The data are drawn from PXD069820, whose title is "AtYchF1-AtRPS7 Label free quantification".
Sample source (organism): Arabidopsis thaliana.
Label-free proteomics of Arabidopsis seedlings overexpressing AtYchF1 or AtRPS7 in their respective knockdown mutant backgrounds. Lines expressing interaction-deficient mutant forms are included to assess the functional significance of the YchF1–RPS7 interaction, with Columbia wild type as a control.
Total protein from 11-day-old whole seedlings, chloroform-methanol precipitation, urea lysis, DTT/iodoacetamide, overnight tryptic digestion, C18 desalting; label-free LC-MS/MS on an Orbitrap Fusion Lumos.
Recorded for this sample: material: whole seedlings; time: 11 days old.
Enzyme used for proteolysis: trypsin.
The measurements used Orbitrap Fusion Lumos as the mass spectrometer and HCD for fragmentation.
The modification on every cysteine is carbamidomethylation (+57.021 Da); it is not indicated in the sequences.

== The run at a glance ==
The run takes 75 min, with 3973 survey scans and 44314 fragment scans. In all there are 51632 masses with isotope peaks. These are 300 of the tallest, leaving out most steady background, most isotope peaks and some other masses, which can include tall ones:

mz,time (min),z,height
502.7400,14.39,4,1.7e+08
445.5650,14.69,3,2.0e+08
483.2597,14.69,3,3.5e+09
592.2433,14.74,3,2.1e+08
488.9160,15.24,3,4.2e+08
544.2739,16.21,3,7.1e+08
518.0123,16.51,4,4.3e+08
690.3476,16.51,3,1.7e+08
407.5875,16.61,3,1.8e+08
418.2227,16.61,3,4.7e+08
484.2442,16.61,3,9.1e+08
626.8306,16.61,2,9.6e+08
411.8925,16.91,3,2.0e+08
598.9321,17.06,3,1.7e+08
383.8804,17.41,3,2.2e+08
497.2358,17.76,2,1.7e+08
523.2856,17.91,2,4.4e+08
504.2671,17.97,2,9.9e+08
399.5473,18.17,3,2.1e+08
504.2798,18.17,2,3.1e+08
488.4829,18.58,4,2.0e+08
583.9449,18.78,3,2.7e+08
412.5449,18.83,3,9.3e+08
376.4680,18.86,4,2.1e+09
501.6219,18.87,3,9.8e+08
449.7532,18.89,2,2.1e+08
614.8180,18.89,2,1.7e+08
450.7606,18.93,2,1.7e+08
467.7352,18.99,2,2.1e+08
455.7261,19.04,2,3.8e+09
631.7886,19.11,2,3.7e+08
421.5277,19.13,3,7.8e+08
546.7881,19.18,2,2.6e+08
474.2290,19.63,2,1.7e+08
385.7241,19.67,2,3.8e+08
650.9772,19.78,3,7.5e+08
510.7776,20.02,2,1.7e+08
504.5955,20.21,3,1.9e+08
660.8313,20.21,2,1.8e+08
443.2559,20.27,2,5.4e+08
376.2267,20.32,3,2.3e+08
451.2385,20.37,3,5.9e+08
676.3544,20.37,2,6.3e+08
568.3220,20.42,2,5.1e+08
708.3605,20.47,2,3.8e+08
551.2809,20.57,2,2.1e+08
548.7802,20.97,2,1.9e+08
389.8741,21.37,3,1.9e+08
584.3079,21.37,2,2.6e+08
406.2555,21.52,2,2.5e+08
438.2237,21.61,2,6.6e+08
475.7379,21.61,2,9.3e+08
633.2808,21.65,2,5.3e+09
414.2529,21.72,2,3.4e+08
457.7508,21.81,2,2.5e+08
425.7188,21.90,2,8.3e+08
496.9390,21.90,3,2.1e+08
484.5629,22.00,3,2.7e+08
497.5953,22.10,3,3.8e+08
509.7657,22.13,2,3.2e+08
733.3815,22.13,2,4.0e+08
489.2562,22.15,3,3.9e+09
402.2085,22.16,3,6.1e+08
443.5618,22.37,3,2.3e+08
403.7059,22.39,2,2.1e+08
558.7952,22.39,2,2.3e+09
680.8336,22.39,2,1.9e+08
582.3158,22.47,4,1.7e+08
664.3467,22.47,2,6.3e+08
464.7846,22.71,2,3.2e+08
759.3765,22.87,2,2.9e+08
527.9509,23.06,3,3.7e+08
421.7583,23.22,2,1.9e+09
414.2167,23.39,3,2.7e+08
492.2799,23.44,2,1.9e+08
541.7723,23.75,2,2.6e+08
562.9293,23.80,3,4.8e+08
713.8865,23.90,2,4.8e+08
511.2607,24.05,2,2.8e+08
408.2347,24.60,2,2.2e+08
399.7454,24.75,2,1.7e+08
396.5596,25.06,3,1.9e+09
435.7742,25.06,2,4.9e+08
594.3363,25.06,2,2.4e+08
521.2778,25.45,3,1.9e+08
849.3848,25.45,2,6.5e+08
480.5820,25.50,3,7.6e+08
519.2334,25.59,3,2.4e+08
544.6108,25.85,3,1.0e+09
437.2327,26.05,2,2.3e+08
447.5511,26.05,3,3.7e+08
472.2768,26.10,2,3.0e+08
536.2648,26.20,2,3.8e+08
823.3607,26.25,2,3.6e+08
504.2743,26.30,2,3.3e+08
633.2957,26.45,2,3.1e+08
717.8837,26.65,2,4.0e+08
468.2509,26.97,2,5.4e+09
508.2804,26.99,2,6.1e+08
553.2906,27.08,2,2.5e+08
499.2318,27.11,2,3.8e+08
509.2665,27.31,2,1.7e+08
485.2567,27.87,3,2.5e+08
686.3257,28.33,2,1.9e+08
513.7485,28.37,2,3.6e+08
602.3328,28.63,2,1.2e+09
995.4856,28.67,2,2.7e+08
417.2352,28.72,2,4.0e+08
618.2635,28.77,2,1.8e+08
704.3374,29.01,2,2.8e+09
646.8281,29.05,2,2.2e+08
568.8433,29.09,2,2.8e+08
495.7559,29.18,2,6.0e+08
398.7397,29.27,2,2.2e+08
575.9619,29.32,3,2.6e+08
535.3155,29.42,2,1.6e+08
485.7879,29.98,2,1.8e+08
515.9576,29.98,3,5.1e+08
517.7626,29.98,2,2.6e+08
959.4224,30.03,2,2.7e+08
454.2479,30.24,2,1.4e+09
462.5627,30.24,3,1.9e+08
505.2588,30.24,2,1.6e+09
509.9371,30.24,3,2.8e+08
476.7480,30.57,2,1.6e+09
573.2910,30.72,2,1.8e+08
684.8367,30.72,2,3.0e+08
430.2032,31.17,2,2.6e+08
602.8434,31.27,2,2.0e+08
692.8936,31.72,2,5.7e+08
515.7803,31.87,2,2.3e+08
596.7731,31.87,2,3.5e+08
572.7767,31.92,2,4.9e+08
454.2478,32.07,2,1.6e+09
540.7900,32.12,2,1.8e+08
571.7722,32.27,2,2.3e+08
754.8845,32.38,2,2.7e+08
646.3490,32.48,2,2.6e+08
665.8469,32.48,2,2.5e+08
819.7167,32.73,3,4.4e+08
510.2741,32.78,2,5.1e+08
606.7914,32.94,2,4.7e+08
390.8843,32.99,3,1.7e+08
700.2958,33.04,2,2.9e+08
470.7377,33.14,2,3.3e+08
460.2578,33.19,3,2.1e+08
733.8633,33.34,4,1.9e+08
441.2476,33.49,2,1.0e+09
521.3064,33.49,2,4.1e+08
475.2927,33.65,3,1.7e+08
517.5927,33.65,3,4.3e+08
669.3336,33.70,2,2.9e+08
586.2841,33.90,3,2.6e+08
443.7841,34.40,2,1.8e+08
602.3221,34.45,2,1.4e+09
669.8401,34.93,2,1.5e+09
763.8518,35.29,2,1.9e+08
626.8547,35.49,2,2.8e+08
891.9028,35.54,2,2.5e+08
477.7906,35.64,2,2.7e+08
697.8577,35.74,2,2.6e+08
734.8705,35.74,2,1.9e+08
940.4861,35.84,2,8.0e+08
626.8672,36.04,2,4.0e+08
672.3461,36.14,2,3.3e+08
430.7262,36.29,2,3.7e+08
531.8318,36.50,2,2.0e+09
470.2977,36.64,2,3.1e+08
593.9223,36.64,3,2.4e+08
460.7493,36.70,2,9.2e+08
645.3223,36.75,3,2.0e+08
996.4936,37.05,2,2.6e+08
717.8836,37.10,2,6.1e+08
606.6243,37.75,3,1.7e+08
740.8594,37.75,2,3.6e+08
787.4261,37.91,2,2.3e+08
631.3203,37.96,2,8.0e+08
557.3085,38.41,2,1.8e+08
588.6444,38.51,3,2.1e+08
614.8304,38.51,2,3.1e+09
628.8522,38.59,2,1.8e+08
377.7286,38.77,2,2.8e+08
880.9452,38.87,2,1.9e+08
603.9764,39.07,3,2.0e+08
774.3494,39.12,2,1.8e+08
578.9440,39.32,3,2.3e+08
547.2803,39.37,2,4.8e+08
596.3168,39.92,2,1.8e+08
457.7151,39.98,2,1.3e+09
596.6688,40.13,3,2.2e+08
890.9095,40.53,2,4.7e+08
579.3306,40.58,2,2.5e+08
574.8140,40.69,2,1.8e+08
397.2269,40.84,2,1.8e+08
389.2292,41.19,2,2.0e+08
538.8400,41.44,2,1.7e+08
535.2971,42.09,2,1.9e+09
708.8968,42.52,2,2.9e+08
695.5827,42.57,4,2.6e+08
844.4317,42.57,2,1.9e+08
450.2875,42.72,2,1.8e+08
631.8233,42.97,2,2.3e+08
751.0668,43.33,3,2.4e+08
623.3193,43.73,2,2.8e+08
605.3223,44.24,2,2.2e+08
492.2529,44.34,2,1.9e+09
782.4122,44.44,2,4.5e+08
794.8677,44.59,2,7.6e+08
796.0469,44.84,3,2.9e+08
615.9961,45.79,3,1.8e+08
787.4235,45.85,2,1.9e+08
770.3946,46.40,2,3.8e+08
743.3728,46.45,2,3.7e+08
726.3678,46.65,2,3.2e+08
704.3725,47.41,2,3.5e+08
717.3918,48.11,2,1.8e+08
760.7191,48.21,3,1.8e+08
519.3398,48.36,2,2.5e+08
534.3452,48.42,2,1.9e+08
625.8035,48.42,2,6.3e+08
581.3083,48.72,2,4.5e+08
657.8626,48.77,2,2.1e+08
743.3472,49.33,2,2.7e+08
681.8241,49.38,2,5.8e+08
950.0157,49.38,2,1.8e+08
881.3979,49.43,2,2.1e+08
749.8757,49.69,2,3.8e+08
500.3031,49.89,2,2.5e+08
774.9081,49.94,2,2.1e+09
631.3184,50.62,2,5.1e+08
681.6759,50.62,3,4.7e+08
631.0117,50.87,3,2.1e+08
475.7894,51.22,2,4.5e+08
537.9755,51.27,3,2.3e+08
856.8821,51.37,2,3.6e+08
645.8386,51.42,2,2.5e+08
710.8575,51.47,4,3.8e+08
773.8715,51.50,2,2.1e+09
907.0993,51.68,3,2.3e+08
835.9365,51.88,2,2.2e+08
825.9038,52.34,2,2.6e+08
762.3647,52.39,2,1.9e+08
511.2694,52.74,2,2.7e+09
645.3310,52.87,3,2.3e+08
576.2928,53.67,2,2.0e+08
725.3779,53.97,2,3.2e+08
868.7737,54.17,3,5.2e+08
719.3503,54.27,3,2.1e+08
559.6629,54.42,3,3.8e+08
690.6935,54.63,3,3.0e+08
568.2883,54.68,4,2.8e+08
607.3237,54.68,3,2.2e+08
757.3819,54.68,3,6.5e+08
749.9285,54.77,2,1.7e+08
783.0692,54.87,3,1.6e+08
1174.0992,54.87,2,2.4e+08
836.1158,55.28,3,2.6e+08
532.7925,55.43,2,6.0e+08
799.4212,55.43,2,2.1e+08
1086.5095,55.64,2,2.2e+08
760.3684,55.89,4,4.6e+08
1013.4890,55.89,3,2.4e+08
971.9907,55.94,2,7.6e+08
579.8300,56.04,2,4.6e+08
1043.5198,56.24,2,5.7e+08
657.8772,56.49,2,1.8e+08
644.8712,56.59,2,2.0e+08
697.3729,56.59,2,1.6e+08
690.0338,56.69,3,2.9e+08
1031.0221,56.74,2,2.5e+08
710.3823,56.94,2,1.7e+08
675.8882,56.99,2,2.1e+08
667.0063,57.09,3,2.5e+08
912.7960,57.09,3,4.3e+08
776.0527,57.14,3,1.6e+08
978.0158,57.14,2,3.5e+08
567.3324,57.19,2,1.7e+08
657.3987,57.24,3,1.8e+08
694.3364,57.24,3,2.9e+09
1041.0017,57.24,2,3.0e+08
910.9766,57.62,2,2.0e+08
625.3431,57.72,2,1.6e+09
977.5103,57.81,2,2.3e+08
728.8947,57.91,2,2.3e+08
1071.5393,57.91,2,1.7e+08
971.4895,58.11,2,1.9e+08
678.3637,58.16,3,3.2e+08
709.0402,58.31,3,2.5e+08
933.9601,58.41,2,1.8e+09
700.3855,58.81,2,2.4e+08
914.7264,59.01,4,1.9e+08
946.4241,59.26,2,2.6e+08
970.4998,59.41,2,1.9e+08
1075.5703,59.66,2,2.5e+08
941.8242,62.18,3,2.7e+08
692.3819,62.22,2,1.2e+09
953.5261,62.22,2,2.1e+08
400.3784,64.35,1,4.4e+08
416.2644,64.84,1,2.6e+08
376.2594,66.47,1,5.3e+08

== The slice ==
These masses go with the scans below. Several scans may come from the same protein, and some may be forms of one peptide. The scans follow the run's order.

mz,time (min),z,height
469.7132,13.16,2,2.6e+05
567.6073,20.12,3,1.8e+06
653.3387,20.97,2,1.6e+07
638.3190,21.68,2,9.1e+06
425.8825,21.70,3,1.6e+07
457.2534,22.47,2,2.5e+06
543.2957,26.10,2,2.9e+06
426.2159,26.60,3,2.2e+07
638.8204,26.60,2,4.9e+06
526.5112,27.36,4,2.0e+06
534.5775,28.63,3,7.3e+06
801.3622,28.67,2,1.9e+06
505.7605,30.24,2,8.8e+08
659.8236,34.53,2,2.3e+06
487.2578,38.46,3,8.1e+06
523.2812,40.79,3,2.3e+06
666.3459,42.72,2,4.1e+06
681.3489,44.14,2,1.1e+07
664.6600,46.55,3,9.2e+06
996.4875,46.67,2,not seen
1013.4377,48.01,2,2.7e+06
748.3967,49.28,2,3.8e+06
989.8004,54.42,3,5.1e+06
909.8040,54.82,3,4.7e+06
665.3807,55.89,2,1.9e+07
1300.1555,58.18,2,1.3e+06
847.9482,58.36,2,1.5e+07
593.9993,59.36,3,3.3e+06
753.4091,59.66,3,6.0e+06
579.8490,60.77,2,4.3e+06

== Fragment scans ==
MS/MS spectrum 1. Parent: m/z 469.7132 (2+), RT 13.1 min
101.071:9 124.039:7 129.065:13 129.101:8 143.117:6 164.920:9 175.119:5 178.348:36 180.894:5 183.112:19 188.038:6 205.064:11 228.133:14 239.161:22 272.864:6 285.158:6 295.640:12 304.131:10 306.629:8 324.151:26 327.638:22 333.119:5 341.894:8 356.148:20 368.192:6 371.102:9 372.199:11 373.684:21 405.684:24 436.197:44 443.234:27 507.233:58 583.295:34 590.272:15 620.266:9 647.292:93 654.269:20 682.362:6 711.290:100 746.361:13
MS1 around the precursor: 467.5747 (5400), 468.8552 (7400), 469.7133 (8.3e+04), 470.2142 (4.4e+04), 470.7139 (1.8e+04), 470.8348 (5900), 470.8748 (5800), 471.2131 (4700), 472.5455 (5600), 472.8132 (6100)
Peaks accounted for: 175.119 y1; 436.197 y4; 507.233 y5; 654.269 y6; 327.638 y6²⁺; 711.290 y7; 356.148 y7²⁺; 405.684 y8²⁺; 129.065 b2; 228.133 b3; 285.158 b4; 372.199 y4-CH4SO; 443.234 y5-CH4SO; 590.272 y6-CH4SO; 295.640 y6-CH4SO²⁺; 647.292 y7-CH4SO; 324.151 y7-CH4SO²⁺; 746.361 y8-CH4SO; 373.684 y8-CH4SO²⁺; 368.192 b5-CH4SO; 101.071 a2; 205.064 internal-GM(ox); 304.131 internal-VGM(ox)
Assignment: GAVGM(ox)AGM(ox)GR
Confidence: near certain
Other candidates: none close
Protein: hypothetical protein (AT9943_LOCUS201, A0A7G2DQB0)

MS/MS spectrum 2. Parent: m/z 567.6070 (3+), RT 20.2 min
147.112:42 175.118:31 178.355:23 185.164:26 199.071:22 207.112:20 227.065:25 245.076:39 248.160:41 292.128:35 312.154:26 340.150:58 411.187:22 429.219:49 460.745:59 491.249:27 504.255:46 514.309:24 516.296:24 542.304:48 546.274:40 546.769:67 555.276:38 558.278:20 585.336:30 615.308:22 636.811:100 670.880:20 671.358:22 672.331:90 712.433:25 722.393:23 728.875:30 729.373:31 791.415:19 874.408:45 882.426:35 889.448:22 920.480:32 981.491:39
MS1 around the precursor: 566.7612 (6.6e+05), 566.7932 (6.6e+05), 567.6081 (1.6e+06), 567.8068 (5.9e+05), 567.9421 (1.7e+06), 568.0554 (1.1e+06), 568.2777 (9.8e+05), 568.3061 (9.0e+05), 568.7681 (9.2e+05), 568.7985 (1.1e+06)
Peaks accounted for: 147.112 y1; 248.160 y2; 585.336 y5; 722.393 y6; 882.426 y7; 981.491 y8; 491.249 y8²⁺; 555.276 y9²⁺; 636.811 y10²⁺; 672.331 y11²⁺; 728.875 y12²⁺; 245.076 b2; 546.274 y9-H2O²⁺; 546.769 y9-NH3²⁺; 227.065 b2-H2O; 340.150 b3-H2O; 411.187 b4-H2O; 292.128 internal-YQ; 729.373 y12²⁺ M+1
Assignment: EDLAYQVCHHSITK
Confidence: near certain
Other candidates: none close
Protein: Protein CDI (CDI, Q9XIP8)

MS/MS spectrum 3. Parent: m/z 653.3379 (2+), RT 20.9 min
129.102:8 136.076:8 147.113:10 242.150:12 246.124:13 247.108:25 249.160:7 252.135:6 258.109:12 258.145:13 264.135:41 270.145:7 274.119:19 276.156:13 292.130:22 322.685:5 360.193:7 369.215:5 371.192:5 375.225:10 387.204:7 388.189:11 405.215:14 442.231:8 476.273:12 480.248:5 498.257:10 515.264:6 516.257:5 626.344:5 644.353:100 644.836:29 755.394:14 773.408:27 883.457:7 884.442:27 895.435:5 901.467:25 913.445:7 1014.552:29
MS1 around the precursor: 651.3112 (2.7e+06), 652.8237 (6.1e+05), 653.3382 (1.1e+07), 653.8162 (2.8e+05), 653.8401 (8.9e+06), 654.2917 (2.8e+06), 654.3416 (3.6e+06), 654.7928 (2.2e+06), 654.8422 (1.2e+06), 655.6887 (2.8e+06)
Peaks accounted for: 147.113 y1; 276.156 y2; 375.225 y3; 476.273 y4; 322.685 y6²⁺; 773.408 y7; 387.204 y7²⁺; 901.467 y8; 1014.552 y9; 292.130 b2; 405.215 b3; 129.102 y1-H2O; 258.145 y2-H2O; 755.394 y7-H2O; 883.457 y8-H2O; 884.442 y8-NH3; 442.231 y8-H2O²⁺; 274.119 b2-H2O; 388.189 b3-NH3; 515.264 b4-H2O; 913.445 b8-H2O; 264.135 a2; 242.150 internal-IQ; 252.135 internal-PAT-H2O; 258.109 internal-QE; 270.145 internal-PAT; 369.215 internal-PATV; 371.192 internal-IQE; 498.257 internal-PATVE; 136.076 immonium Y
Assignment: QYIQEPATVEK
Confidence: near certain
Other candidates: none close
Protein: Mitochondrial ATP synthase subunit G protein (C24_LOCUS19633, A0A5S9XWZ1)

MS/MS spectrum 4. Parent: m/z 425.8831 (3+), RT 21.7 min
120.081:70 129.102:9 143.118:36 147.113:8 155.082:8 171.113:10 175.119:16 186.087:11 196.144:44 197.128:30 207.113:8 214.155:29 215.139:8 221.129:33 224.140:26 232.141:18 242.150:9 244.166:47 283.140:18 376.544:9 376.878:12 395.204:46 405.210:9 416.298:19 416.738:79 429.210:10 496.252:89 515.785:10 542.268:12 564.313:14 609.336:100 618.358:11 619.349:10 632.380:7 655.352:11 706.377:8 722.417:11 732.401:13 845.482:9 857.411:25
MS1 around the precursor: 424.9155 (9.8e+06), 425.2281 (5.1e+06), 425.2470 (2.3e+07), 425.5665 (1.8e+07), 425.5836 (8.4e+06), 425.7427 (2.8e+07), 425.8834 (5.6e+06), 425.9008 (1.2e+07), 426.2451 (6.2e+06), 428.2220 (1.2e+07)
Peaks accounted for: 175.119 y1; 405.210 y3; 542.268 y4; 655.352 y5; 857.411 y7; 429.210 y7²⁺; 171.113 b2; 143.118 a2; 244.166 a3; 120.081 immonium F
Assignment: AVTFSDLHTER
Confidence: near certain
Other candidates: none close
Protein: Elongation factor 1-beta 1 (At5g12110, Q84WM9)
Probable second peptide in the scan: QLLTYGR/2 at m/z 425.74, with 232.141 y2; 242.150 b2; 395.204 y3; 496.252 y4; 609.336 y5; 619.349 b5; 722.417 y6

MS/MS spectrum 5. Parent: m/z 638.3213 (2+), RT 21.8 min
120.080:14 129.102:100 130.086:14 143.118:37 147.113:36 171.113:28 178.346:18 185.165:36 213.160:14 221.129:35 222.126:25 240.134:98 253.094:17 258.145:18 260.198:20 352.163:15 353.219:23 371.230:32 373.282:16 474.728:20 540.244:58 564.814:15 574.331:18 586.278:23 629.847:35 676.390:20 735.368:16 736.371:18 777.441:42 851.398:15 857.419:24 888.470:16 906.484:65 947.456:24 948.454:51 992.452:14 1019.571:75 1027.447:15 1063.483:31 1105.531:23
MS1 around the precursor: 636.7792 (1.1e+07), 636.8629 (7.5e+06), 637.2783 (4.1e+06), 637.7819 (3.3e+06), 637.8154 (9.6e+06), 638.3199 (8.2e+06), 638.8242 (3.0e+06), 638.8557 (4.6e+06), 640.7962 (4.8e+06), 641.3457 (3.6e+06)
Peaks accounted for: 857.419 y7; 1105.531 y9; 171.113 b2; 143.118 a2; 120.080 immonium F
Assignment: AVTFSDLHTER
Confidence: toss-up
Other candidates: none close
Protein: Elongation factor 1-beta 1 (At5g12110, Q84WM9), if the peptide is right
Probable second peptide in the scan: EKIETSTDILK/2 at m/z 638.85, with 147.113 y1; 258.145 b2; 260.198 y2; 371.230 b3; 373.282 y3; 676.390 y6; 777.441 y7; 906.484 y8

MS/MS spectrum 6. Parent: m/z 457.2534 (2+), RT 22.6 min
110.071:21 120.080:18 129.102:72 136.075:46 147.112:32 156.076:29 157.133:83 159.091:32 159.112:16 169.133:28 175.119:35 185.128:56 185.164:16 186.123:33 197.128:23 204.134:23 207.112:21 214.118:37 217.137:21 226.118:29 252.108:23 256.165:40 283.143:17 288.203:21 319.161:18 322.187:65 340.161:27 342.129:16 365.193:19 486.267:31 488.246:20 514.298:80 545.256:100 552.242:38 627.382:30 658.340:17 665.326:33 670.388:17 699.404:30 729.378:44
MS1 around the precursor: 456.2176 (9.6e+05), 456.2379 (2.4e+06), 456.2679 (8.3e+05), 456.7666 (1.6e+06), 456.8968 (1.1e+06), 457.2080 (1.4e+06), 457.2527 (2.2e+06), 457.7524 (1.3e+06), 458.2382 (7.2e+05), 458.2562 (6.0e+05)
Peaks accounted for: 147.112 y1; 204.134 y2; 319.161 y3; 545.256 y5; 658.340 y6; 729.378 y7; 365.193 y7²⁺; 185.128 b2; 256.165 b3; 129.102 y1-H2O; 186.123 y2-H2O; 157.133 a2; 342.129 internal-PED
Assignment: ALALPEDGK
Confidence: near certain
Other candidates: none close
Protein: Caffeoyl-CoA O-methyltransferase 1 (CCOAOMT1, O49499)

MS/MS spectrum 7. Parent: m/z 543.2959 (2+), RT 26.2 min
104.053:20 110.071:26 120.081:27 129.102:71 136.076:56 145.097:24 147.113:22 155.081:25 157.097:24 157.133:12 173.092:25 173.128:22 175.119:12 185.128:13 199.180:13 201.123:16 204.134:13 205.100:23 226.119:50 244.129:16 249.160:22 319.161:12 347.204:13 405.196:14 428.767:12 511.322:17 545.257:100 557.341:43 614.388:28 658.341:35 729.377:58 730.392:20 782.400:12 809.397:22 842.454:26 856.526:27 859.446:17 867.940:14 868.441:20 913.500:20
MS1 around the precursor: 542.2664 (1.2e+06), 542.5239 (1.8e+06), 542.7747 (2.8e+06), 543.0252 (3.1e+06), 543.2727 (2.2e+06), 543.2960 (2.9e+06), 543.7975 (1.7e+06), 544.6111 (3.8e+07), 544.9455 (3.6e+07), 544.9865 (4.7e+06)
Compared with scan 6, this peptide measures about 172.08 Da heavier. Shared peaks include scan 6's y1, y2, y3, y5, y6 and y7.
Peaks accounted for: 147.113 y1; 204.134 y2; 319.161 y3; 545.257 y5; 658.341 y6; 729.377 y7; 842.454 y8; 913.500 y9; 173.092 b2; 244.129 b3; 129.102 y1-H2O; 155.081 b2-H2O; 226.119 b3-H2O; 145.097 a2; 157.133 internal-AL-CO; 185.128 internal-AL
Assignment: ATALALPEDGK
Confidence: near certain
Other candidates: none close
Protein: Caffeoyl-CoA O-methyltransferase 1 (CCOAOMT1, O49499)

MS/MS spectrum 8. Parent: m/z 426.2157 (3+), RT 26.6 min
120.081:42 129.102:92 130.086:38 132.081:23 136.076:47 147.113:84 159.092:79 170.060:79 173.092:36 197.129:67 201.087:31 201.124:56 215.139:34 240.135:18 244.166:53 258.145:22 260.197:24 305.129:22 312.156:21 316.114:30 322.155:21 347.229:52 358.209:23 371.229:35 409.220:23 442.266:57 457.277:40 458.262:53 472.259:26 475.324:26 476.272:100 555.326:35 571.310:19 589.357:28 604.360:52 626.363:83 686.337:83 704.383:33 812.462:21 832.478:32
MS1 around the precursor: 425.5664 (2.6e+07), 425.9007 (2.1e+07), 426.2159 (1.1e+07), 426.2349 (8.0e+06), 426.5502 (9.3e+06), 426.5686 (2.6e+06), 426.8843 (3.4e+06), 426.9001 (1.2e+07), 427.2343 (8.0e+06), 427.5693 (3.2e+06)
Peaks accounted for: 147.113 y1; 555.326 y5; 626.363 y6; 812.462 y8; 129.102 y1-H2O; 130.086 y1-NH3; 201.124 y2-NH3; 322.155 a2; 240.135 internal-SVA-H2O; 258.145 internal-SVA; 409.220 internal-ASHL; 136.076 immonium Y; 159.092 immonium W
Assignment: WYDSVASHLAK
Confidence: very likely
Other candidates: none close
Protein: Elongation factor 1-beta 1 (At5g12110, Q84WM9)

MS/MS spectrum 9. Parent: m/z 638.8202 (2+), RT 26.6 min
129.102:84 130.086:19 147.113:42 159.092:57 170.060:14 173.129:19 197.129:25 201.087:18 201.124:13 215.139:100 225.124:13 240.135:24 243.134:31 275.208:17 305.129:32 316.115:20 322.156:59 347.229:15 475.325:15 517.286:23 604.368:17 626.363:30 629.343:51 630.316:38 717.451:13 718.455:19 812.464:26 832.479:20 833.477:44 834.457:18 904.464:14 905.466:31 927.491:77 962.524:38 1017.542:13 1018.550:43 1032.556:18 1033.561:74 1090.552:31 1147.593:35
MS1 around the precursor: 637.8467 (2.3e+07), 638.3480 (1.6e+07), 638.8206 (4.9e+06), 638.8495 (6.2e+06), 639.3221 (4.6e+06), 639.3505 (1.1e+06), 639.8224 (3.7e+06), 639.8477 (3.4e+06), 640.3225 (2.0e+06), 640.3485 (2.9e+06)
The same neutral mass as scan 8, at another charge and at about the same time. Shared peaks include scan 8's y1, y6 and y8.
Peaks accounted for: 147.113 y1; 626.363 y6; 812.464 y8; 927.491 y9; 1090.552 y10; 129.102 y1-H2O; 130.086 y1-NH3; 201.124 y2-NH3; 322.156 a2; 159.092 immonium W
Assignment: WYDSVASHLAK
Confidence: near certain
Other candidates: none close
Protein: Elongation factor 1-beta 1 (At5g12110, Q84WM9)

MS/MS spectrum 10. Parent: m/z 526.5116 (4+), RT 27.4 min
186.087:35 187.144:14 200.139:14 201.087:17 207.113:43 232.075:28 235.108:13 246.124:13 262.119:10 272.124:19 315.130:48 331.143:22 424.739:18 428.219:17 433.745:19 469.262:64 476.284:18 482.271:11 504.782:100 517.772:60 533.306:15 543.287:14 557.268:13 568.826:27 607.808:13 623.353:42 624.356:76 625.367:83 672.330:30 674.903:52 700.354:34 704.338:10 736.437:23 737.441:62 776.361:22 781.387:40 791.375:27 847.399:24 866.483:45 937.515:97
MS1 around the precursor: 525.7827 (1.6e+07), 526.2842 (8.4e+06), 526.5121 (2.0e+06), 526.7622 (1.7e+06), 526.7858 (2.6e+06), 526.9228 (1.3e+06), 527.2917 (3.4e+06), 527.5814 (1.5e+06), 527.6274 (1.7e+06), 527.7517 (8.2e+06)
Peaks accounted for: 207.113 y3²⁺; 776.361 y6; 847.399 y7
Assignment: EEVKPQETTTLASEFEHK
Confidence: toss-up
Other candidates: none close
Protein: Dehydrin ERD10 (ERD10, P42759), if the peptide is right

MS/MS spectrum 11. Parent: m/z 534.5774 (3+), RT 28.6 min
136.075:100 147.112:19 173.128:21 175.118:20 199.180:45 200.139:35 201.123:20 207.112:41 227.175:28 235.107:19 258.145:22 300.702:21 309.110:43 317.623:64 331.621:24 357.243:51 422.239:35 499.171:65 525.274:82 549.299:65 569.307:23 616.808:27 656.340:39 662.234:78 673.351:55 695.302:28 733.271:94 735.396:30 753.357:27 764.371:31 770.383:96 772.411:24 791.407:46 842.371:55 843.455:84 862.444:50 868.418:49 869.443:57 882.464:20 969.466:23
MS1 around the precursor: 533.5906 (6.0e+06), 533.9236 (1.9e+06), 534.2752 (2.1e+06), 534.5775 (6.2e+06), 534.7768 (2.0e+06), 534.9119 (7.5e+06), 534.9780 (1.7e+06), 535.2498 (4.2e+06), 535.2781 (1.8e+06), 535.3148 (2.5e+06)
Peaks accounted for: 147.112 y1; 422.239 y3; 569.307 y4; 656.340 y5; 770.383 y6; 869.443 y7; 499.171 b4; 662.234 b5; 331.621 b5²⁺; 733.271 b6; 258.145 y2-NH3; 753.357 y6-NH3; 136.075 immonium Y
Assignment: SHCNYAVNSFFQK
Confidence: near certain
Other candidates: none close
Protein: PLASMODESMATA CALLOSE-BINDING PROTEIN 1 (PDCB1, Q9FNQ2)

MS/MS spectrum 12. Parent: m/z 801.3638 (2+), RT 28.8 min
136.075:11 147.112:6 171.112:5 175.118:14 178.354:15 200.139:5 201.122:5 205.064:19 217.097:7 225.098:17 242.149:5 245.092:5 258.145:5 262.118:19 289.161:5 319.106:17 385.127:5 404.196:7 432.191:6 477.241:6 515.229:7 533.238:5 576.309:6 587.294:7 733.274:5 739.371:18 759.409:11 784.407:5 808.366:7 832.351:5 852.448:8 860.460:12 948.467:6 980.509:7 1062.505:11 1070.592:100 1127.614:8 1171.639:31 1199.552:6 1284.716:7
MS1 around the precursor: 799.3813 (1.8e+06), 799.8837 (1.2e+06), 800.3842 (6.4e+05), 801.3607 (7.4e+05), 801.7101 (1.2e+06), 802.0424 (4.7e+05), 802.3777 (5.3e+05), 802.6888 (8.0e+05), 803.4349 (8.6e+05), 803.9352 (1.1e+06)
Peaks accounted for: 147.112 y1; 225.098 b2; 385.127 b3; 733.274 b6; 832.351 b7; 258.145 y2-NH3; 136.075 immonium Y
Assignment: SHCNYAVNSFFQK
Confidence: very likely
Other candidates: none close
Protein: PLASMODESMATA CALLOSE-BINDING PROTEIN 1 (PDCB1, Q9FNQ2)
Probable second peptide in the scan: M(ox)GNITPLTGTQGQIR/2 at m/z 801.92, with 175.118 y1; 205.064 b2; 319.106 b3; 432.191 b4; 533.238 b5; 759.409 y7; 860.460 y8; 1070.592 y10; 1171.639 y11; 1284.716 y12

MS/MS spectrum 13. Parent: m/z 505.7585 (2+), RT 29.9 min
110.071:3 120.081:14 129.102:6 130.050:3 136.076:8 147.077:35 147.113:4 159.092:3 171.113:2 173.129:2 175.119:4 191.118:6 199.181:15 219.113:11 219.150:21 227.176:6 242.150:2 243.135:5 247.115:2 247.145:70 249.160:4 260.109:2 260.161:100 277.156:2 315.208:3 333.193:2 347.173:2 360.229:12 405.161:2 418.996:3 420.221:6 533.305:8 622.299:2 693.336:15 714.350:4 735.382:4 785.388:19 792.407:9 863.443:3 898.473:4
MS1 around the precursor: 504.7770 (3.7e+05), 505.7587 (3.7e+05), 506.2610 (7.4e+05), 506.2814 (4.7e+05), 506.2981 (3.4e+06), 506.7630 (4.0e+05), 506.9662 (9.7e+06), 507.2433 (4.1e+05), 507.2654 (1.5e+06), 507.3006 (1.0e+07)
Peaks accounted for: 175.119 y1; 420.221 y4; 533.305 y5; 693.336 y6; 347.173 y6²⁺; 792.407 y7; 863.443 y8; 219.113 b2; 191.118 a2; 120.081 immonium F
Assignment: FAVCLTSGR
Confidence: near certain
Other candidates: none close
Protein: hypothetical protein (AT9943_LOCUS201, A0A7G2DQB0)

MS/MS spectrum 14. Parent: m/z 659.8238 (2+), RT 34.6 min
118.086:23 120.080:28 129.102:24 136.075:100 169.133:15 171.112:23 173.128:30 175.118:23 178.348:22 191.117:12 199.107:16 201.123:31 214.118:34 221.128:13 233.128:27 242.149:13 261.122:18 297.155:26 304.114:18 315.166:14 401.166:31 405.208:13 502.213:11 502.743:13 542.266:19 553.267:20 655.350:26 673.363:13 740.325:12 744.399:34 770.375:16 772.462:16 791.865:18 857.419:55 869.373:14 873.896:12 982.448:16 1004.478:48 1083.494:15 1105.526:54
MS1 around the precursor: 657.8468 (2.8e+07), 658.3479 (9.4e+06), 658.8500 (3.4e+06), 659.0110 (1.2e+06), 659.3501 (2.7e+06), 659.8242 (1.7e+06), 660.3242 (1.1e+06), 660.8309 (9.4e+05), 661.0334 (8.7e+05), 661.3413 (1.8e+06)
Against scan 4, this peptide measures about 43.01 Da heavier. Shared peaks include that scan's y1, y3, y4 and y5. Moved by the same mass: scan 4's b2 to 214.118.
Peaks accounted for: 175.118 y1; 405.208 y3; 542.266 y4; 655.350 y5; 770.375 y6; 1004.478 y8; 502.743 y8²⁺; 1105.526 y9; 553.267 y9²⁺; 214.118 b2; 315.166 b3; 297.155 b3-H2O; 173.128 internal-VT-CO; 201.123 internal-VT; 120.080 immonium F
Assignment: (carb)-AVTFSDLHTER
Confidence: likely
Other candidates: none close
Protein: Elongation factor 1-beta 1 (At5g12110, Q84WM9), if the peptide is right

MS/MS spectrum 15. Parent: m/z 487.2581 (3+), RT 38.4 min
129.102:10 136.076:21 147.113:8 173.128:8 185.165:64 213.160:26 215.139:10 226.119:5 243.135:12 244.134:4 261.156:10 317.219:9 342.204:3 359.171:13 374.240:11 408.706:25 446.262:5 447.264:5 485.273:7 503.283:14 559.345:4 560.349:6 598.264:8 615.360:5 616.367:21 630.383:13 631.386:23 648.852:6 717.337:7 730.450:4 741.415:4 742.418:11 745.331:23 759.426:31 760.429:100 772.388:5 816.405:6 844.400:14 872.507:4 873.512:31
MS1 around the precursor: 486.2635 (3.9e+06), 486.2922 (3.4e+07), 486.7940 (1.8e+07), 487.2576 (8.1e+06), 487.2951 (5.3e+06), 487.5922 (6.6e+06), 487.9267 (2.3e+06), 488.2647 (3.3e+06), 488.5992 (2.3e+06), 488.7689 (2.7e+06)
Peaks accounted for: 147.113 y1; 261.156 y2; 374.240 y3; 503.283 y4; 616.367 y5; 648.852 y10²⁺; 598.264 b4; 745.331 b5; 844.400 b6; 129.102 y1-H2O; 485.273 y4-H2O; 717.337 a5; 816.405 a6; 136.076 immonium Y
Assignment: YYRDFVLELNK
Confidence: near certain
Other candidates: none close
Protein: Caffeoyl-CoA O-methyltransferase 1 (CCOAOMT1, O49499)
Probable second peptide in the scan: VLEALEGLK/2 at m/z 486.29, with 213.160 b2; 317.219 y3; 342.204 b3; 446.262 y4; 559.345 y5; 630.383 y6; 759.426 y7; 872.507 y8

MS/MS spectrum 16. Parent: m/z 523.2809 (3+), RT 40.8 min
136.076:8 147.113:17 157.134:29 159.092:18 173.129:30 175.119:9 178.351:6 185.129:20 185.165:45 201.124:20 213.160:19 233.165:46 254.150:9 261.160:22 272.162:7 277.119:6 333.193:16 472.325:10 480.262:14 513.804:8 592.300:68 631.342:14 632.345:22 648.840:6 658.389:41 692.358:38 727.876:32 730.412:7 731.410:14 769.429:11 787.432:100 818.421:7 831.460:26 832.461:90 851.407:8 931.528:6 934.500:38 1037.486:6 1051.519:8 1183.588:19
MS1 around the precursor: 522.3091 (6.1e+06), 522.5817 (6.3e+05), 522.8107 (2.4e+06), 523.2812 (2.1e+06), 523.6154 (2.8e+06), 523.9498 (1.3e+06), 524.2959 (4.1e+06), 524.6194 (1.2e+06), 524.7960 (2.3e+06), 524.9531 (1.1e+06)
Peaks accounted for: 147.113 y1; 333.193 y2; 480.262 y3; 1183.588 y9; 592.300 y9²⁺; 648.840 y10²⁺; 692.358 y11²⁺; 727.876 y12²⁺; 185.129 b2; 272.162 b3; 254.150 b3-H2O; 157.134 a2; 136.076 immonium Y; 159.092 immonium W
Assignment: LASIPGRYETFWK
Confidence: near certain
Other candidates: none close
Protein: Mitochondrial ATP synthase subunit G protein (C24_LOCUS19633, A0A5S9XWZ1)

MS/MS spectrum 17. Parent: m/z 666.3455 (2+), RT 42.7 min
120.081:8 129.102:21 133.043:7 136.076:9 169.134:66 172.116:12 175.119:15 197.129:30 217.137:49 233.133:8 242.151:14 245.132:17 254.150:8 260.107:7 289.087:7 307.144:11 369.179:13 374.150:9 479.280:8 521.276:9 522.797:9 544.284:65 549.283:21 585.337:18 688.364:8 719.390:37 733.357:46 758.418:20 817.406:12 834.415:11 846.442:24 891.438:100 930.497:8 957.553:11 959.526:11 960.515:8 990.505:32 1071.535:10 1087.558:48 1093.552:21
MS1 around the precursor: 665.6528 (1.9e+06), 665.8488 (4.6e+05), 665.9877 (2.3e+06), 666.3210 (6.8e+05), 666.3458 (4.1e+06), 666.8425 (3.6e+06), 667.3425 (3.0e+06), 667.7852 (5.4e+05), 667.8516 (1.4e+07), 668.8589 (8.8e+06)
Peaks accounted for: 175.119 y1; 549.283 y4; 719.390 y6; 834.415 y7; 891.438 y8; 990.505 y9; 1087.558 y10; 544.284 y10²⁺; 245.132 b2; 217.137 a2; 169.134 internal-PV-CO; 197.129 internal-PV; 254.150 internal-PVG; 369.179 internal-PVGD; 133.043 immonium C(cam)
Assignment: MLPVGDGITICR
Confidence: near certain
Other candidates: none close
Protein: Caffeoyl-CoA O-methyltransferase 1 (CCOAOMT1, O49499)

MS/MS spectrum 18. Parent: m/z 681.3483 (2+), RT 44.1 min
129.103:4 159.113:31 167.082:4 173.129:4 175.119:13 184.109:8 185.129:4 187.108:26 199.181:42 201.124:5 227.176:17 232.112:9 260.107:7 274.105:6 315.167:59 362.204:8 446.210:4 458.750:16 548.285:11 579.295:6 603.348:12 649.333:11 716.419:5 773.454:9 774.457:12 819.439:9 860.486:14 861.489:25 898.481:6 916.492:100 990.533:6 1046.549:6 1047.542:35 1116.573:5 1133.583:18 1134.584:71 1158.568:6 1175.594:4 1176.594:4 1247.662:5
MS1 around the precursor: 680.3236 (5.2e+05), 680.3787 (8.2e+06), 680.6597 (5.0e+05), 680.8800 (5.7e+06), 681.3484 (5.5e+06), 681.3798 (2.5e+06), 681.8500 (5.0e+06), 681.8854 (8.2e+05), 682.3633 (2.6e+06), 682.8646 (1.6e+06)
Peaks accounted for: 362.204 y4; 548.285 y5; 649.333 y6; 819.439 y8; 916.492 y9; 458.750 y9²⁺; 1047.542 y10; 1175.594 y11; 187.108 b2; 315.167 b3; 446.210 b4; 129.103 y1-H2O; 898.481 y9-H2O; 1158.568 y11-NH3; 579.295 y11-H2O²⁺; 159.113 a2; 232.112 internal-QM-CO; 260.107 internal-QM; 1176.594 y11 M+1
Assignment: SVQMPGLTWGASK
Confidence: near certain
Other candidates: none close
Protein: Elongation factor 1-beta 1 (At5g12110, Q84WM9)

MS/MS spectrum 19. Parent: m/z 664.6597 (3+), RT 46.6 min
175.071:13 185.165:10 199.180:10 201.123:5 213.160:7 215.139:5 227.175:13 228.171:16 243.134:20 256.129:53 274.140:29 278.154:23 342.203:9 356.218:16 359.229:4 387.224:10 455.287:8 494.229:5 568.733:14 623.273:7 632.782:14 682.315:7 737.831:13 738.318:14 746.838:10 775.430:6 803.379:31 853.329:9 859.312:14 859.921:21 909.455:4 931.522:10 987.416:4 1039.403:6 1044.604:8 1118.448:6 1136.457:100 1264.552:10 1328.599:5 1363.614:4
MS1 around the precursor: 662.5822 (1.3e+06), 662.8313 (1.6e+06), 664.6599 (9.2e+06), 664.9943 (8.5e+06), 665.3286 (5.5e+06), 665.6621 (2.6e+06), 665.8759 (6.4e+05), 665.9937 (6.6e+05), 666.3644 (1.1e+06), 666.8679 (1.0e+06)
Peaks accounted for: 278.154 y2; 494.229 y4; 623.273 y5; 853.329 y7; 1039.403 y8; 1136.457 y9; 568.733 y9²⁺; 1264.552 y10; 632.782 y10²⁺; 1363.614 y11; 682.315 y11²⁺; 746.838 y12²⁺; 803.379 y13²⁺; 859.921 y14²⁺; 909.455 y15²⁺; 175.071 b2; 274.140 b3; 387.224 b4; 1118.448 y9-H2O; 737.831 y12-H2O²⁺; 738.318 y12-NH3²⁺; 256.129 b3-H2O; 359.229 a4; 185.165 internal-VL-CO; 199.180 internal-LL-CO; 213.160 internal-VL; 215.139 internal-LE-CO; 227.175 internal-LL; 228.171 internal-VK; 243.134 internal-LE; 342.203 internal-LEV; 356.218 internal-LLE; 455.287 internal-VLLE
Assignment: SSVLLEVKPWDDETDMK
Confidence: very likely
Other candidates: SSVLIDIKPWDDETDMK (long shot)
The fragments do not clearly separate these candidates.
Protein: Elongation factor 1-beta 1 (At5g12110, Q84WM9)

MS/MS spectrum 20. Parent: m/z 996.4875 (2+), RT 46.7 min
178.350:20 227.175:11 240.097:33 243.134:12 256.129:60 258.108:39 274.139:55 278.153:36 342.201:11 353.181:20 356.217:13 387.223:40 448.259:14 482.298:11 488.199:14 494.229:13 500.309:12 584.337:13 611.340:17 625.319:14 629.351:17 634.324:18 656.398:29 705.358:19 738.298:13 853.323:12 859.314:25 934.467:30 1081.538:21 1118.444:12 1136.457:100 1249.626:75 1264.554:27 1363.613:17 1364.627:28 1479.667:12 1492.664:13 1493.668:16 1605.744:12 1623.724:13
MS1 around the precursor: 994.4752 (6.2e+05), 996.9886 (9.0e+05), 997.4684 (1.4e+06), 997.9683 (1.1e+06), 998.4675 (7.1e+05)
Same neutral mass as scan 19, in a different charge state and at about the same time. Shared peaks include that scan's b3, b4, y2, y4, y7, y9, y10 and y11.
Peaks accounted for: 278.153 y2; 494.229 y4; 738.298 y6; 853.323 y7; 1136.457 y9; 1264.554 y10; 1363.613 y11; 1492.664 y12; 1605.744 y13; 274.139 b3; 387.223 b4; 500.309 b5; 629.351 b6; 1118.444 y9-H2O; 256.129 b3-H2O; 482.298 b5-H2O; 611.340 b6-H2O; 227.175 internal-LL; 243.134 internal-LE; 342.201 internal-LEV; 356.217 internal-LLE; 1364.627 y11 M+1; 1493.668 y12 M+1
Assignment: SSVLLEVKPWDDETDMK
Confidence: near certain
Other candidates: none close
Protein: Elongation factor 1-beta 1 (At5g12110, Q84WM9)

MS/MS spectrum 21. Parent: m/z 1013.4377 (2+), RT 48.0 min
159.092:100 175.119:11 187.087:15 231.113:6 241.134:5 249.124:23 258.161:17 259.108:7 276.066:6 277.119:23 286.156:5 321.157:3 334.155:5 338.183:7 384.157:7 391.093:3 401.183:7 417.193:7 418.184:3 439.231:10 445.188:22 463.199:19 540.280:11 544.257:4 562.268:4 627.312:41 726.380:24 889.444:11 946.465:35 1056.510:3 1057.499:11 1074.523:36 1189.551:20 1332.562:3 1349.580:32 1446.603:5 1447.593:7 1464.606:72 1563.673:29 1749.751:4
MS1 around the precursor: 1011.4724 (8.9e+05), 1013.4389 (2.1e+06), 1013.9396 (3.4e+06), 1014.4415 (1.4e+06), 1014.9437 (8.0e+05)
Peaks accounted for: 175.119 y1; 338.183 y2; 439.231 y3; 540.280 y4; 627.312 y5; 726.380 y6; 889.444 y7; 946.465 y8; 1074.523 y9; 1189.551 y10; 1349.580 y11; 1464.606 y12; 1563.673 y13; 1749.751 y14; 277.119 b2; 463.199 b3; 562.268 b4; 321.157 y2-NH3; 1056.510 y9-H2O; 1057.499 y9-NH3; 1332.562 y11-NH3; 1446.603 y12-H2O; 1447.593 y12-NH3; 259.108 b2-H2O; 445.188 b3-H2O; 544.257 b4-H2O; 249.124 a2; 258.161 internal-WV-CO; 276.066 internal-DC; 286.156 internal-WV; 334.155 internal-FW; 391.093 internal-DCD; 401.183 internal-WVD; 159.092 immonium W
Assignment: EFWVDCDQGYVSTTYR
Confidence: near certain
Other candidates: none close
Protein: hypothetical protein (AT9943_LOCUS201, A0A7G2DQB0)

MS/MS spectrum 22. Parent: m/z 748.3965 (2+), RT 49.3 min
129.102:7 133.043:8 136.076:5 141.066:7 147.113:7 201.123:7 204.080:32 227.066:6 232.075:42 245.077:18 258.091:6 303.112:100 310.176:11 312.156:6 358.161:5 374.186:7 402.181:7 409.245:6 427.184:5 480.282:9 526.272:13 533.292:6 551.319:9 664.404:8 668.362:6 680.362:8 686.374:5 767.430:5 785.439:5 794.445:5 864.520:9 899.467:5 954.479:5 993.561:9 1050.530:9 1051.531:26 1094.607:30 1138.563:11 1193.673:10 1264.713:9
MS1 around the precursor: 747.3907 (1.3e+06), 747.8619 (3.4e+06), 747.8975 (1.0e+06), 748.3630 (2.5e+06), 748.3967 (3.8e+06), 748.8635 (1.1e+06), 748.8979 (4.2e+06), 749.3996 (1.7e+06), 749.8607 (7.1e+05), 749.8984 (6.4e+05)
Peaks accounted for: 147.113 y1; 310.176 y2; 409.245 y3; 480.282 y4; 551.319 y5; 664.404 y6; 864.520 y8; 993.561 y9; 1094.607 y10; 1193.673 y11; 1264.713 y12; 232.075 b2; 303.112 b3; 402.181 b4; 129.102 y1-H2O; 133.043 a1; 204.080 a2; 374.186 a4; 201.123 internal-VT; 136.076 immonium Y
Assignment: CAAVTETVLAAVYK
Confidence: near certain
Other candidates: none close
Protein: Fructose-bisphosphate aldolase 5, cytosolic (FBA5, O65581)

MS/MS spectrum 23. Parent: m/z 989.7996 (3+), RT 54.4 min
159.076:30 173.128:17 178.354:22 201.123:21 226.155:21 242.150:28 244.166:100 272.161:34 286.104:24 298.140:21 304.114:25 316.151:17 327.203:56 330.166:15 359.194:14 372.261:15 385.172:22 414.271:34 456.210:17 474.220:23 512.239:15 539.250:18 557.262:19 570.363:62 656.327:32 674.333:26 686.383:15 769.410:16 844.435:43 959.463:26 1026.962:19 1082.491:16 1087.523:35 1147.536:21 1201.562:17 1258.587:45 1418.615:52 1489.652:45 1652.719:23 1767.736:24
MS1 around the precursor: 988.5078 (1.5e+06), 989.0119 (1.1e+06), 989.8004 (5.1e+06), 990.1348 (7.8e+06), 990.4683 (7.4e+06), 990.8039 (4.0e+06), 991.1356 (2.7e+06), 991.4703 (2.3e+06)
Peaks accounted for: 244.166 y2; 372.261 y3; 570.363 y5; 844.435 y7; 959.463 y8; 1087.523 y10; 1201.562 y11; 1258.587 y12; 1418.615 y13; 1489.652 y14; 1652.719 y15; 1767.736 y16; 1026.962 y19²⁺; 1147.536 y21²⁺; 159.076 b2; 272.161 b3; 359.194 b4; 474.220 b5; 674.333 b7; 226.155 y2-H2O; 456.210 b5-H2O; 557.262 b6-H2O; 656.327 b7-H2O; 769.410 b8-H2O; 173.128 internal-LS-CO; 201.123 internal-LS; 242.150 internal-LQ; 286.104 internal-SDT-H2O; 298.140 internal-LSD-H2O; 304.114 internal-SDT; 316.151 internal-LSD; 327.203 internal-PTK; 330.166 internal-TLD
Assignment: TGLSDTVLQATLDYACGNGADCNPTKPK
Confidence: near certain
Other candidates: none close
Protein: PLASMODESMATA CALLOSE-BINDING PROTEIN 1 (PDCB1, Q9FNQ2)

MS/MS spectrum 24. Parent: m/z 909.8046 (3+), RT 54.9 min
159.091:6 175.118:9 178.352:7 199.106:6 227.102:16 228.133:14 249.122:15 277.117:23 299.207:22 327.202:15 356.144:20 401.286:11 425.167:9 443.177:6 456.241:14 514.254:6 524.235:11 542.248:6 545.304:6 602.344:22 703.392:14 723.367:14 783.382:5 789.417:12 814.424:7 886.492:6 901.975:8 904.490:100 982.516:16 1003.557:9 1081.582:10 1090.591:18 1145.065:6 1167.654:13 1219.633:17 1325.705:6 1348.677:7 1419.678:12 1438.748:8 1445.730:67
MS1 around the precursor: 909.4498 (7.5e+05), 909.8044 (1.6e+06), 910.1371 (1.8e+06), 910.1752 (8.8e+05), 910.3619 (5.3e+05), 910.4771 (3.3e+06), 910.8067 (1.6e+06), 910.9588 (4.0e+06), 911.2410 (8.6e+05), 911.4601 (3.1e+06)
Peaks accounted for: 602.344 y5; 814.424 y7; 456.241 y8²⁺; 982.516 y9; 1081.582 y10; 1438.748 y14; 228.133 b3; 327.202 b4; 299.207 a4; 159.091 immonium W
Assignment: IGGVIGYDNTLWNGSVVAPPDAPMRK
Confidence: very likely
Other candidates: none close
Protein: Caffeoyl-CoA O-methyltransferase 1 (CCOAOMT1, O49499)

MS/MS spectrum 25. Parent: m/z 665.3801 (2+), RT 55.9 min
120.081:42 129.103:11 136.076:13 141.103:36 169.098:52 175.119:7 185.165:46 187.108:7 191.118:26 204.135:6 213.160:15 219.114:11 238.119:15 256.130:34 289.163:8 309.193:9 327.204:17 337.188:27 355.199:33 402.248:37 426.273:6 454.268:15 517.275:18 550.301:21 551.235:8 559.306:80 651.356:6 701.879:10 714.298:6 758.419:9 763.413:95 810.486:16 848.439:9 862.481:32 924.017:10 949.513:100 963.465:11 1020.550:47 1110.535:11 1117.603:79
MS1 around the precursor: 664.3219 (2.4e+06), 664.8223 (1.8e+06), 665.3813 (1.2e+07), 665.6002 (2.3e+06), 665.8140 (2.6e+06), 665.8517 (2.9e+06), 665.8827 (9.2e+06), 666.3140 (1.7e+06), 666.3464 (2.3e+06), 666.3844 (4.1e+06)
Peaks accounted for: 175.119 y1; 289.163 y3; 402.248 y4; 517.275 y5; 763.413 y7; 862.481 y8; 949.513 y9; 1020.550 y10; 1117.603 y11; 559.306 y11²⁺; 213.160 b2; 550.301 y11-H2O²⁺; 185.165 a2; 141.103 internal-PA-CO; 169.098 internal-PA; 187.108 internal-SV; 238.119 internal-PAS-H2O; 256.130 internal-PAS; 355.199 internal-VPAS; 454.268 internal-PASVV; 120.081 immonium F
Assignment: LVPASVVFDLGGR
Confidence: near certain
Other candidates: none close
Protein: hypothetical protein (AT9943_LOCUS201, A0A7G2DQB0)

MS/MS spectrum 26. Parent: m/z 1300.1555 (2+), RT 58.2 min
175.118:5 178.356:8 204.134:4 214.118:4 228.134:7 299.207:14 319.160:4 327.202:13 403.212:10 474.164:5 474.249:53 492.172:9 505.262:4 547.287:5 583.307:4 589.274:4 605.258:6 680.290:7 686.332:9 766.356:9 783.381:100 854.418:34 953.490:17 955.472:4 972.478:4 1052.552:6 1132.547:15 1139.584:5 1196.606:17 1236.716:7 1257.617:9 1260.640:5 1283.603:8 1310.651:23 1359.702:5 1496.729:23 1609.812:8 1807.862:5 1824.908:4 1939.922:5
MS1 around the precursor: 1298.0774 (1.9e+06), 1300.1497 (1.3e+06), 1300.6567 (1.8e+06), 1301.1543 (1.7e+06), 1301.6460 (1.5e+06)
Against scan 24, the neutral mass is about 128.10 Da lighter. Recurring here: that scan's b3 and b4. Moved by the same mass: scan 24's y5 to 474.249 (y4 here), y7 to 686.332 (y6 here), y9 to 854.418 (y8 here), y10 to 953.490 (y9 here), y14 to 1310.651 (y13 here).
Peaks accounted for: 175.118 y1; 403.212 y3; 474.249 y4; 589.274 y5; 686.332 y6; 783.381 y7; 854.418 y8; 953.490 y9; 1052.552 y10; 1139.584 y11; 1196.606 y12; 1310.651 y13; 1496.729 y14; 1609.812 y15; 1824.908 y17; 1939.922 y18; 228.134 b3; 327.202 b4; 766.356 y7-NH3; 1807.862 y17-NH3; 972.478 b10-H2O; 299.207 a4; 214.118 internal-GGV
Assignment: IGGVIGYDNTLWNGSVVAPPDAPMR
Confidence: near certain
Other candidates: none close
Protein: Caffeoyl-CoA O-methyltransferase 1 (CCOAOMT1, O49499)

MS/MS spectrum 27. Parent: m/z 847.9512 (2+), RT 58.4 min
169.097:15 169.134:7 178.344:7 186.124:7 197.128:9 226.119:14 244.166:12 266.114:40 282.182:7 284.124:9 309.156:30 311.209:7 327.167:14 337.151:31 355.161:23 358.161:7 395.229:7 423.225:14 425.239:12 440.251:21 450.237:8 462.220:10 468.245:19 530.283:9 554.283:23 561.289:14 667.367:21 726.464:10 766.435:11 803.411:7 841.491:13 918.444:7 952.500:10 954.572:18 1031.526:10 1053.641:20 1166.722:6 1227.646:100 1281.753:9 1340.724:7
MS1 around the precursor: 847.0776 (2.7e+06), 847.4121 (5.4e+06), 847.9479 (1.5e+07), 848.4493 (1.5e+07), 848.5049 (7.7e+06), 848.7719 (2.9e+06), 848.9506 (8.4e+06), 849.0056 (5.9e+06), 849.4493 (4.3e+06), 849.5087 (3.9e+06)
Peaks accounted for: 462.220 y4; 561.289 y5; 803.411 y7; 918.444 y8; 1031.526 y9; 1227.646 y11; 1340.724 y12; 284.124 b3; 355.161 b4; 468.245 b5; 266.114 b3-H2O; 337.151 b4-H2O; 450.237 b5-H2O; 327.167 a4; 440.251 a5; 169.097 internal-PA; 169.134 internal-PV-CO; 197.128 internal-PV; 226.119 internal-GPA; 282.182 internal-PAL; 358.161 internal-LDE; 425.239 internal-PVLD; 554.283 internal-PVLDE; 667.367 internal-PVLDEI
Assignment: EGPALPVLDEIVADEK
Confidence: near certain
Other candidates: none close
Protein: Caffeoyl-CoA O-methyltransferase 1 (CCOAOMT1, O49499)
Probable second peptide in the scan: LSLTDIVIDINRVPK/2 at m/z 848.50, with 244.166 y2; 530.283 b5; 726.464 y6; 841.491 y7; 954.572 y8; 1053.641 y9; 1166.722 y10; 1281.753 y11

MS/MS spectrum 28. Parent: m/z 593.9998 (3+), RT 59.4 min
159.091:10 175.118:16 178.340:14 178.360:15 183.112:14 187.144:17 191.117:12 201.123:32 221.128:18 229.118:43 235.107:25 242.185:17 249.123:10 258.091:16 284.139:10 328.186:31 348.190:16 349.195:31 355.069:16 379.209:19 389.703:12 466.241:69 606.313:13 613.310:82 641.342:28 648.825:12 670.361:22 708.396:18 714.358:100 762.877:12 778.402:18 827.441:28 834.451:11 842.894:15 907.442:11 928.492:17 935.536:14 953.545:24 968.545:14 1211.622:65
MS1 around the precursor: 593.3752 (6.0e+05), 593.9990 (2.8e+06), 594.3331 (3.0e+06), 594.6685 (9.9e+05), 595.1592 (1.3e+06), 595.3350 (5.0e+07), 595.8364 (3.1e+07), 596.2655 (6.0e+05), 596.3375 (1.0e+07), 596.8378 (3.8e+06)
Peaks accounted for: 175.118 y1; 379.209 y3; 466.241 y4; 613.310 y5; 714.358 y6; 827.441 y7; 928.492 y8; 1211.622 y10; 606.313 y10²⁺; 670.361 y11²⁺; 229.118 b2; 328.186 b3; 953.545 b8; 935.536 b8-H2O; 201.123 a2; 221.128 internal-TF-CO; 235.107 internal-FS; 242.185 internal-LK; 249.123 internal-TF; 284.139 internal-PW; 159.091 immonium W
Assignment: LDVLKPWTLTFSFGR
Confidence: near certain
Other candidates: none close
Protein: Fructose-bisphosphate aldolase 5, cytosolic (FBA5, O65581)

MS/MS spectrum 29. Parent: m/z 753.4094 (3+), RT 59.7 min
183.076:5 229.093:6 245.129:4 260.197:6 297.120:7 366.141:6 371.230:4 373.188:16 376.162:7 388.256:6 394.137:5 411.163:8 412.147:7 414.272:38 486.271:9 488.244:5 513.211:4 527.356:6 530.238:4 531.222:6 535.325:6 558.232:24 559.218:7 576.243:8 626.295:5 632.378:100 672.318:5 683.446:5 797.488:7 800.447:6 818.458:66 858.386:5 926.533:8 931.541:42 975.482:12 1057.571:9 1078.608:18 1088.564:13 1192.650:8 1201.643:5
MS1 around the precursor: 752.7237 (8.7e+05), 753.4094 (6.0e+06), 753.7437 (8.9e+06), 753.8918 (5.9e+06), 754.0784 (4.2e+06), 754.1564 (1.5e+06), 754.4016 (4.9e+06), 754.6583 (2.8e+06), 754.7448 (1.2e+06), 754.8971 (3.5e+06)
Peaks accounted for: 260.197 y2; 414.272 y4; 527.356 y5; 683.446 y7; 797.488 y8; 926.533 y9; 1057.571 y10; 975.482 b9; 488.244 b9²⁺; 1088.564 b10; 1201.643 b11
Assignment: TTDGKPFVELLMENGVIPGIK
Confidence: very likely
Other candidates: none close
Protein: Fructose-bisphosphate aldolase 5, cytosolic (FBA5, O65581)
Probable second peptide in the scan: EANNFLWPFQLK/2 at m/z 753.89, with 388.256 y3; 535.325 y4; 576.243 b5; 632.378 y5; 818.458 y6; 931.541 y7; 1078.608 y8; 1192.650 y9

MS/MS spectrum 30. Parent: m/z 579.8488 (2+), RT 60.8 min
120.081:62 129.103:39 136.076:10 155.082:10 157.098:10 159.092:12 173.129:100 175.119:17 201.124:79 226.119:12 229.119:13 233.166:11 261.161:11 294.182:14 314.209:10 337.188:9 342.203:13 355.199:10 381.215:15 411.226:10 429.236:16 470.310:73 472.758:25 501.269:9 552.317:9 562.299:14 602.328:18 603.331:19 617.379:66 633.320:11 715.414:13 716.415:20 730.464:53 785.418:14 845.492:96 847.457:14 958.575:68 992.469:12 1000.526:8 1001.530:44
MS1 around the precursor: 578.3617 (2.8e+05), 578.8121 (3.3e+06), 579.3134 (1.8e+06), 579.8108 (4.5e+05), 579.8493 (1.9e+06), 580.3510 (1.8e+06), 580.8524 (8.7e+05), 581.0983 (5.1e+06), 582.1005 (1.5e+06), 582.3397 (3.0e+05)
Peaks accounted for: 175.119 y1; 470.310 y4; 617.379 y5; 730.464 y6; 845.492 y7; 958.575 y8; 201.124 b2; 314.209 b3; 429.236 b4; 411.226 b4-H2O; 173.129 a2; 229.119 internal-LD; 233.166 internal-LF-CO; 261.161 internal-LF; 342.203 internal-LLD; 120.081 immonium F
Assignment: SLLDLFPVVR
Confidence: near certain
Other candidates: none close
Protein: Uncharacterized protein (Q9FMN9)

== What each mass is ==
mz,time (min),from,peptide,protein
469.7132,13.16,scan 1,GAVGM(ox)AGM(ox)GR,hypothetical protein (A0A7G2DQB0)
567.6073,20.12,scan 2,EDLAYQVCHHSITK,CDI
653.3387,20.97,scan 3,QYIQEPATVEK,Mitochondrial ATP synthase subunit G protein (A0A5S9XWZ1)
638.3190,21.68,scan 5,AVTFSDLHTER (uncertain),"At5g12110, if the peptide is right"
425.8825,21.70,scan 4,AVTFSDLHTER,At5g12110
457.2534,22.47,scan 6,ALALPEDGK,CCOAOMT1
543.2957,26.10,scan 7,ATALALPEDGK,CCOAOMT1
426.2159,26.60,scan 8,WYDSVASHLAK,At5g12110
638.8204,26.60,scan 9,WYDSVASHLAK,At5g12110
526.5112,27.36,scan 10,EEVKPQETTTLASEFEHK (uncertain),"ERD10, if the peptide is right"
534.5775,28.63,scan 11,SHCNYAVNSFFQK,PDCB1
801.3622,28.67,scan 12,SHCNYAVNSFFQK,PDCB1
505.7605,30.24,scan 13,FAVCLTSGR,hypothetical protein (A0A7G2DQB0)
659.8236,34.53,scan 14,(carb)-AVTFSDLHTER (uncertain),"At5g12110, if the peptide is right"
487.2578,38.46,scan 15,YYRDFVLELNK,CCOAOMT1
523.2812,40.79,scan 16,LASIPGRYETFWK,Mitochondrial ATP synthase subunit G protein (A0A5S9XWZ1)
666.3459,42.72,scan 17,MLPVGDGITICR,CCOAOMT1
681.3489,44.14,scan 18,SVQMPGLTWGASK,At5g12110
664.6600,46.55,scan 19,SSVLLEVKPWDDETDMK,At5g12110
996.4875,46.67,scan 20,SSVLLEVKPWDDETDMK,At5g12110
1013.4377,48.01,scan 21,EFWVDCDQGYVSTTYR,hypothetical protein (A0A7G2DQB0)
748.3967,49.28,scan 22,CAAVTETVLAAVYK,FBA5
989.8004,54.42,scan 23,TGLSDTVLQATLDYACGNGADCNPTKPK,PDCB1
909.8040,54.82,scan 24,IGGVIGYDNTLWNGSVVAPPDAPMRK,CCOAOMT1
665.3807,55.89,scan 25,LVPASVVFDLGGR,hypothetical protein (A0A7G2DQB0)
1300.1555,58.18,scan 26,IGGVIGYDNTLWNGSVVAPPDAPMR,CCOAOMT1
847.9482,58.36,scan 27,EGPALPVLDEIVADEK,CCOAOMT1
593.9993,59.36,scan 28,LDVLKPWTLTFSFGR,FBA5
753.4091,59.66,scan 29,TTDGKPFVELLMENGVIPGIK,FBA5
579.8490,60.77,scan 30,SLLDLFPVVR,Uncharacterized protein (Q9FMN9)

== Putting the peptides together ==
- Scans 1, 13, 21 and 25: 4 peptides of hypothetical protein (AT9943_LOCUS201, A0A7G2DQB0). These scans cover residues 55-83, 173-182 and 201-209 of its 434 residues.
- Scans 3 and 16: 2 peptides of Mitochondrial ATP synthase subunit G protein (C24_LOCUS19633, A0A5S9XWZ1). These scans cover residues 55-65 and 78-90 of its 141 residues.
- Scans 4, 8, 9, 18, 19 and 20: 4 peptides of Elongation factor 1-beta 1 (At5g12110, Q84WM9). These scans cover residues 2-12, 57-67, 140-156 and 164-176 of its 228 residues. Scans 5 and 14 may belong here too.
- Scans 6, 7, 15, 17, 24, 26 and 27: 7 peptides of Caffeoyl-CoA O-methyltransferase 1 (CCOAOMT1, O49499). These scans cover residues 108-118, 149-164, 194-219, 223-233 and 245-256 of its 259 residues.
- Scans 11, 12 and 23: 2 peptides of PLASMODESMATA CALLOSE-BINDING PROTEIN 1 (PDCB1, Q9FNQ2). These scans cover residues 26-53 and 64-76 of its 201 residues.
- Scans 22, 28 and 29: 3 peptides of Fructose-bisphosphate aldolase 5, cytosolic (FBA5, O65581). These scans cover residues 83-103, 197-210 and 284-298 of its 358 residues.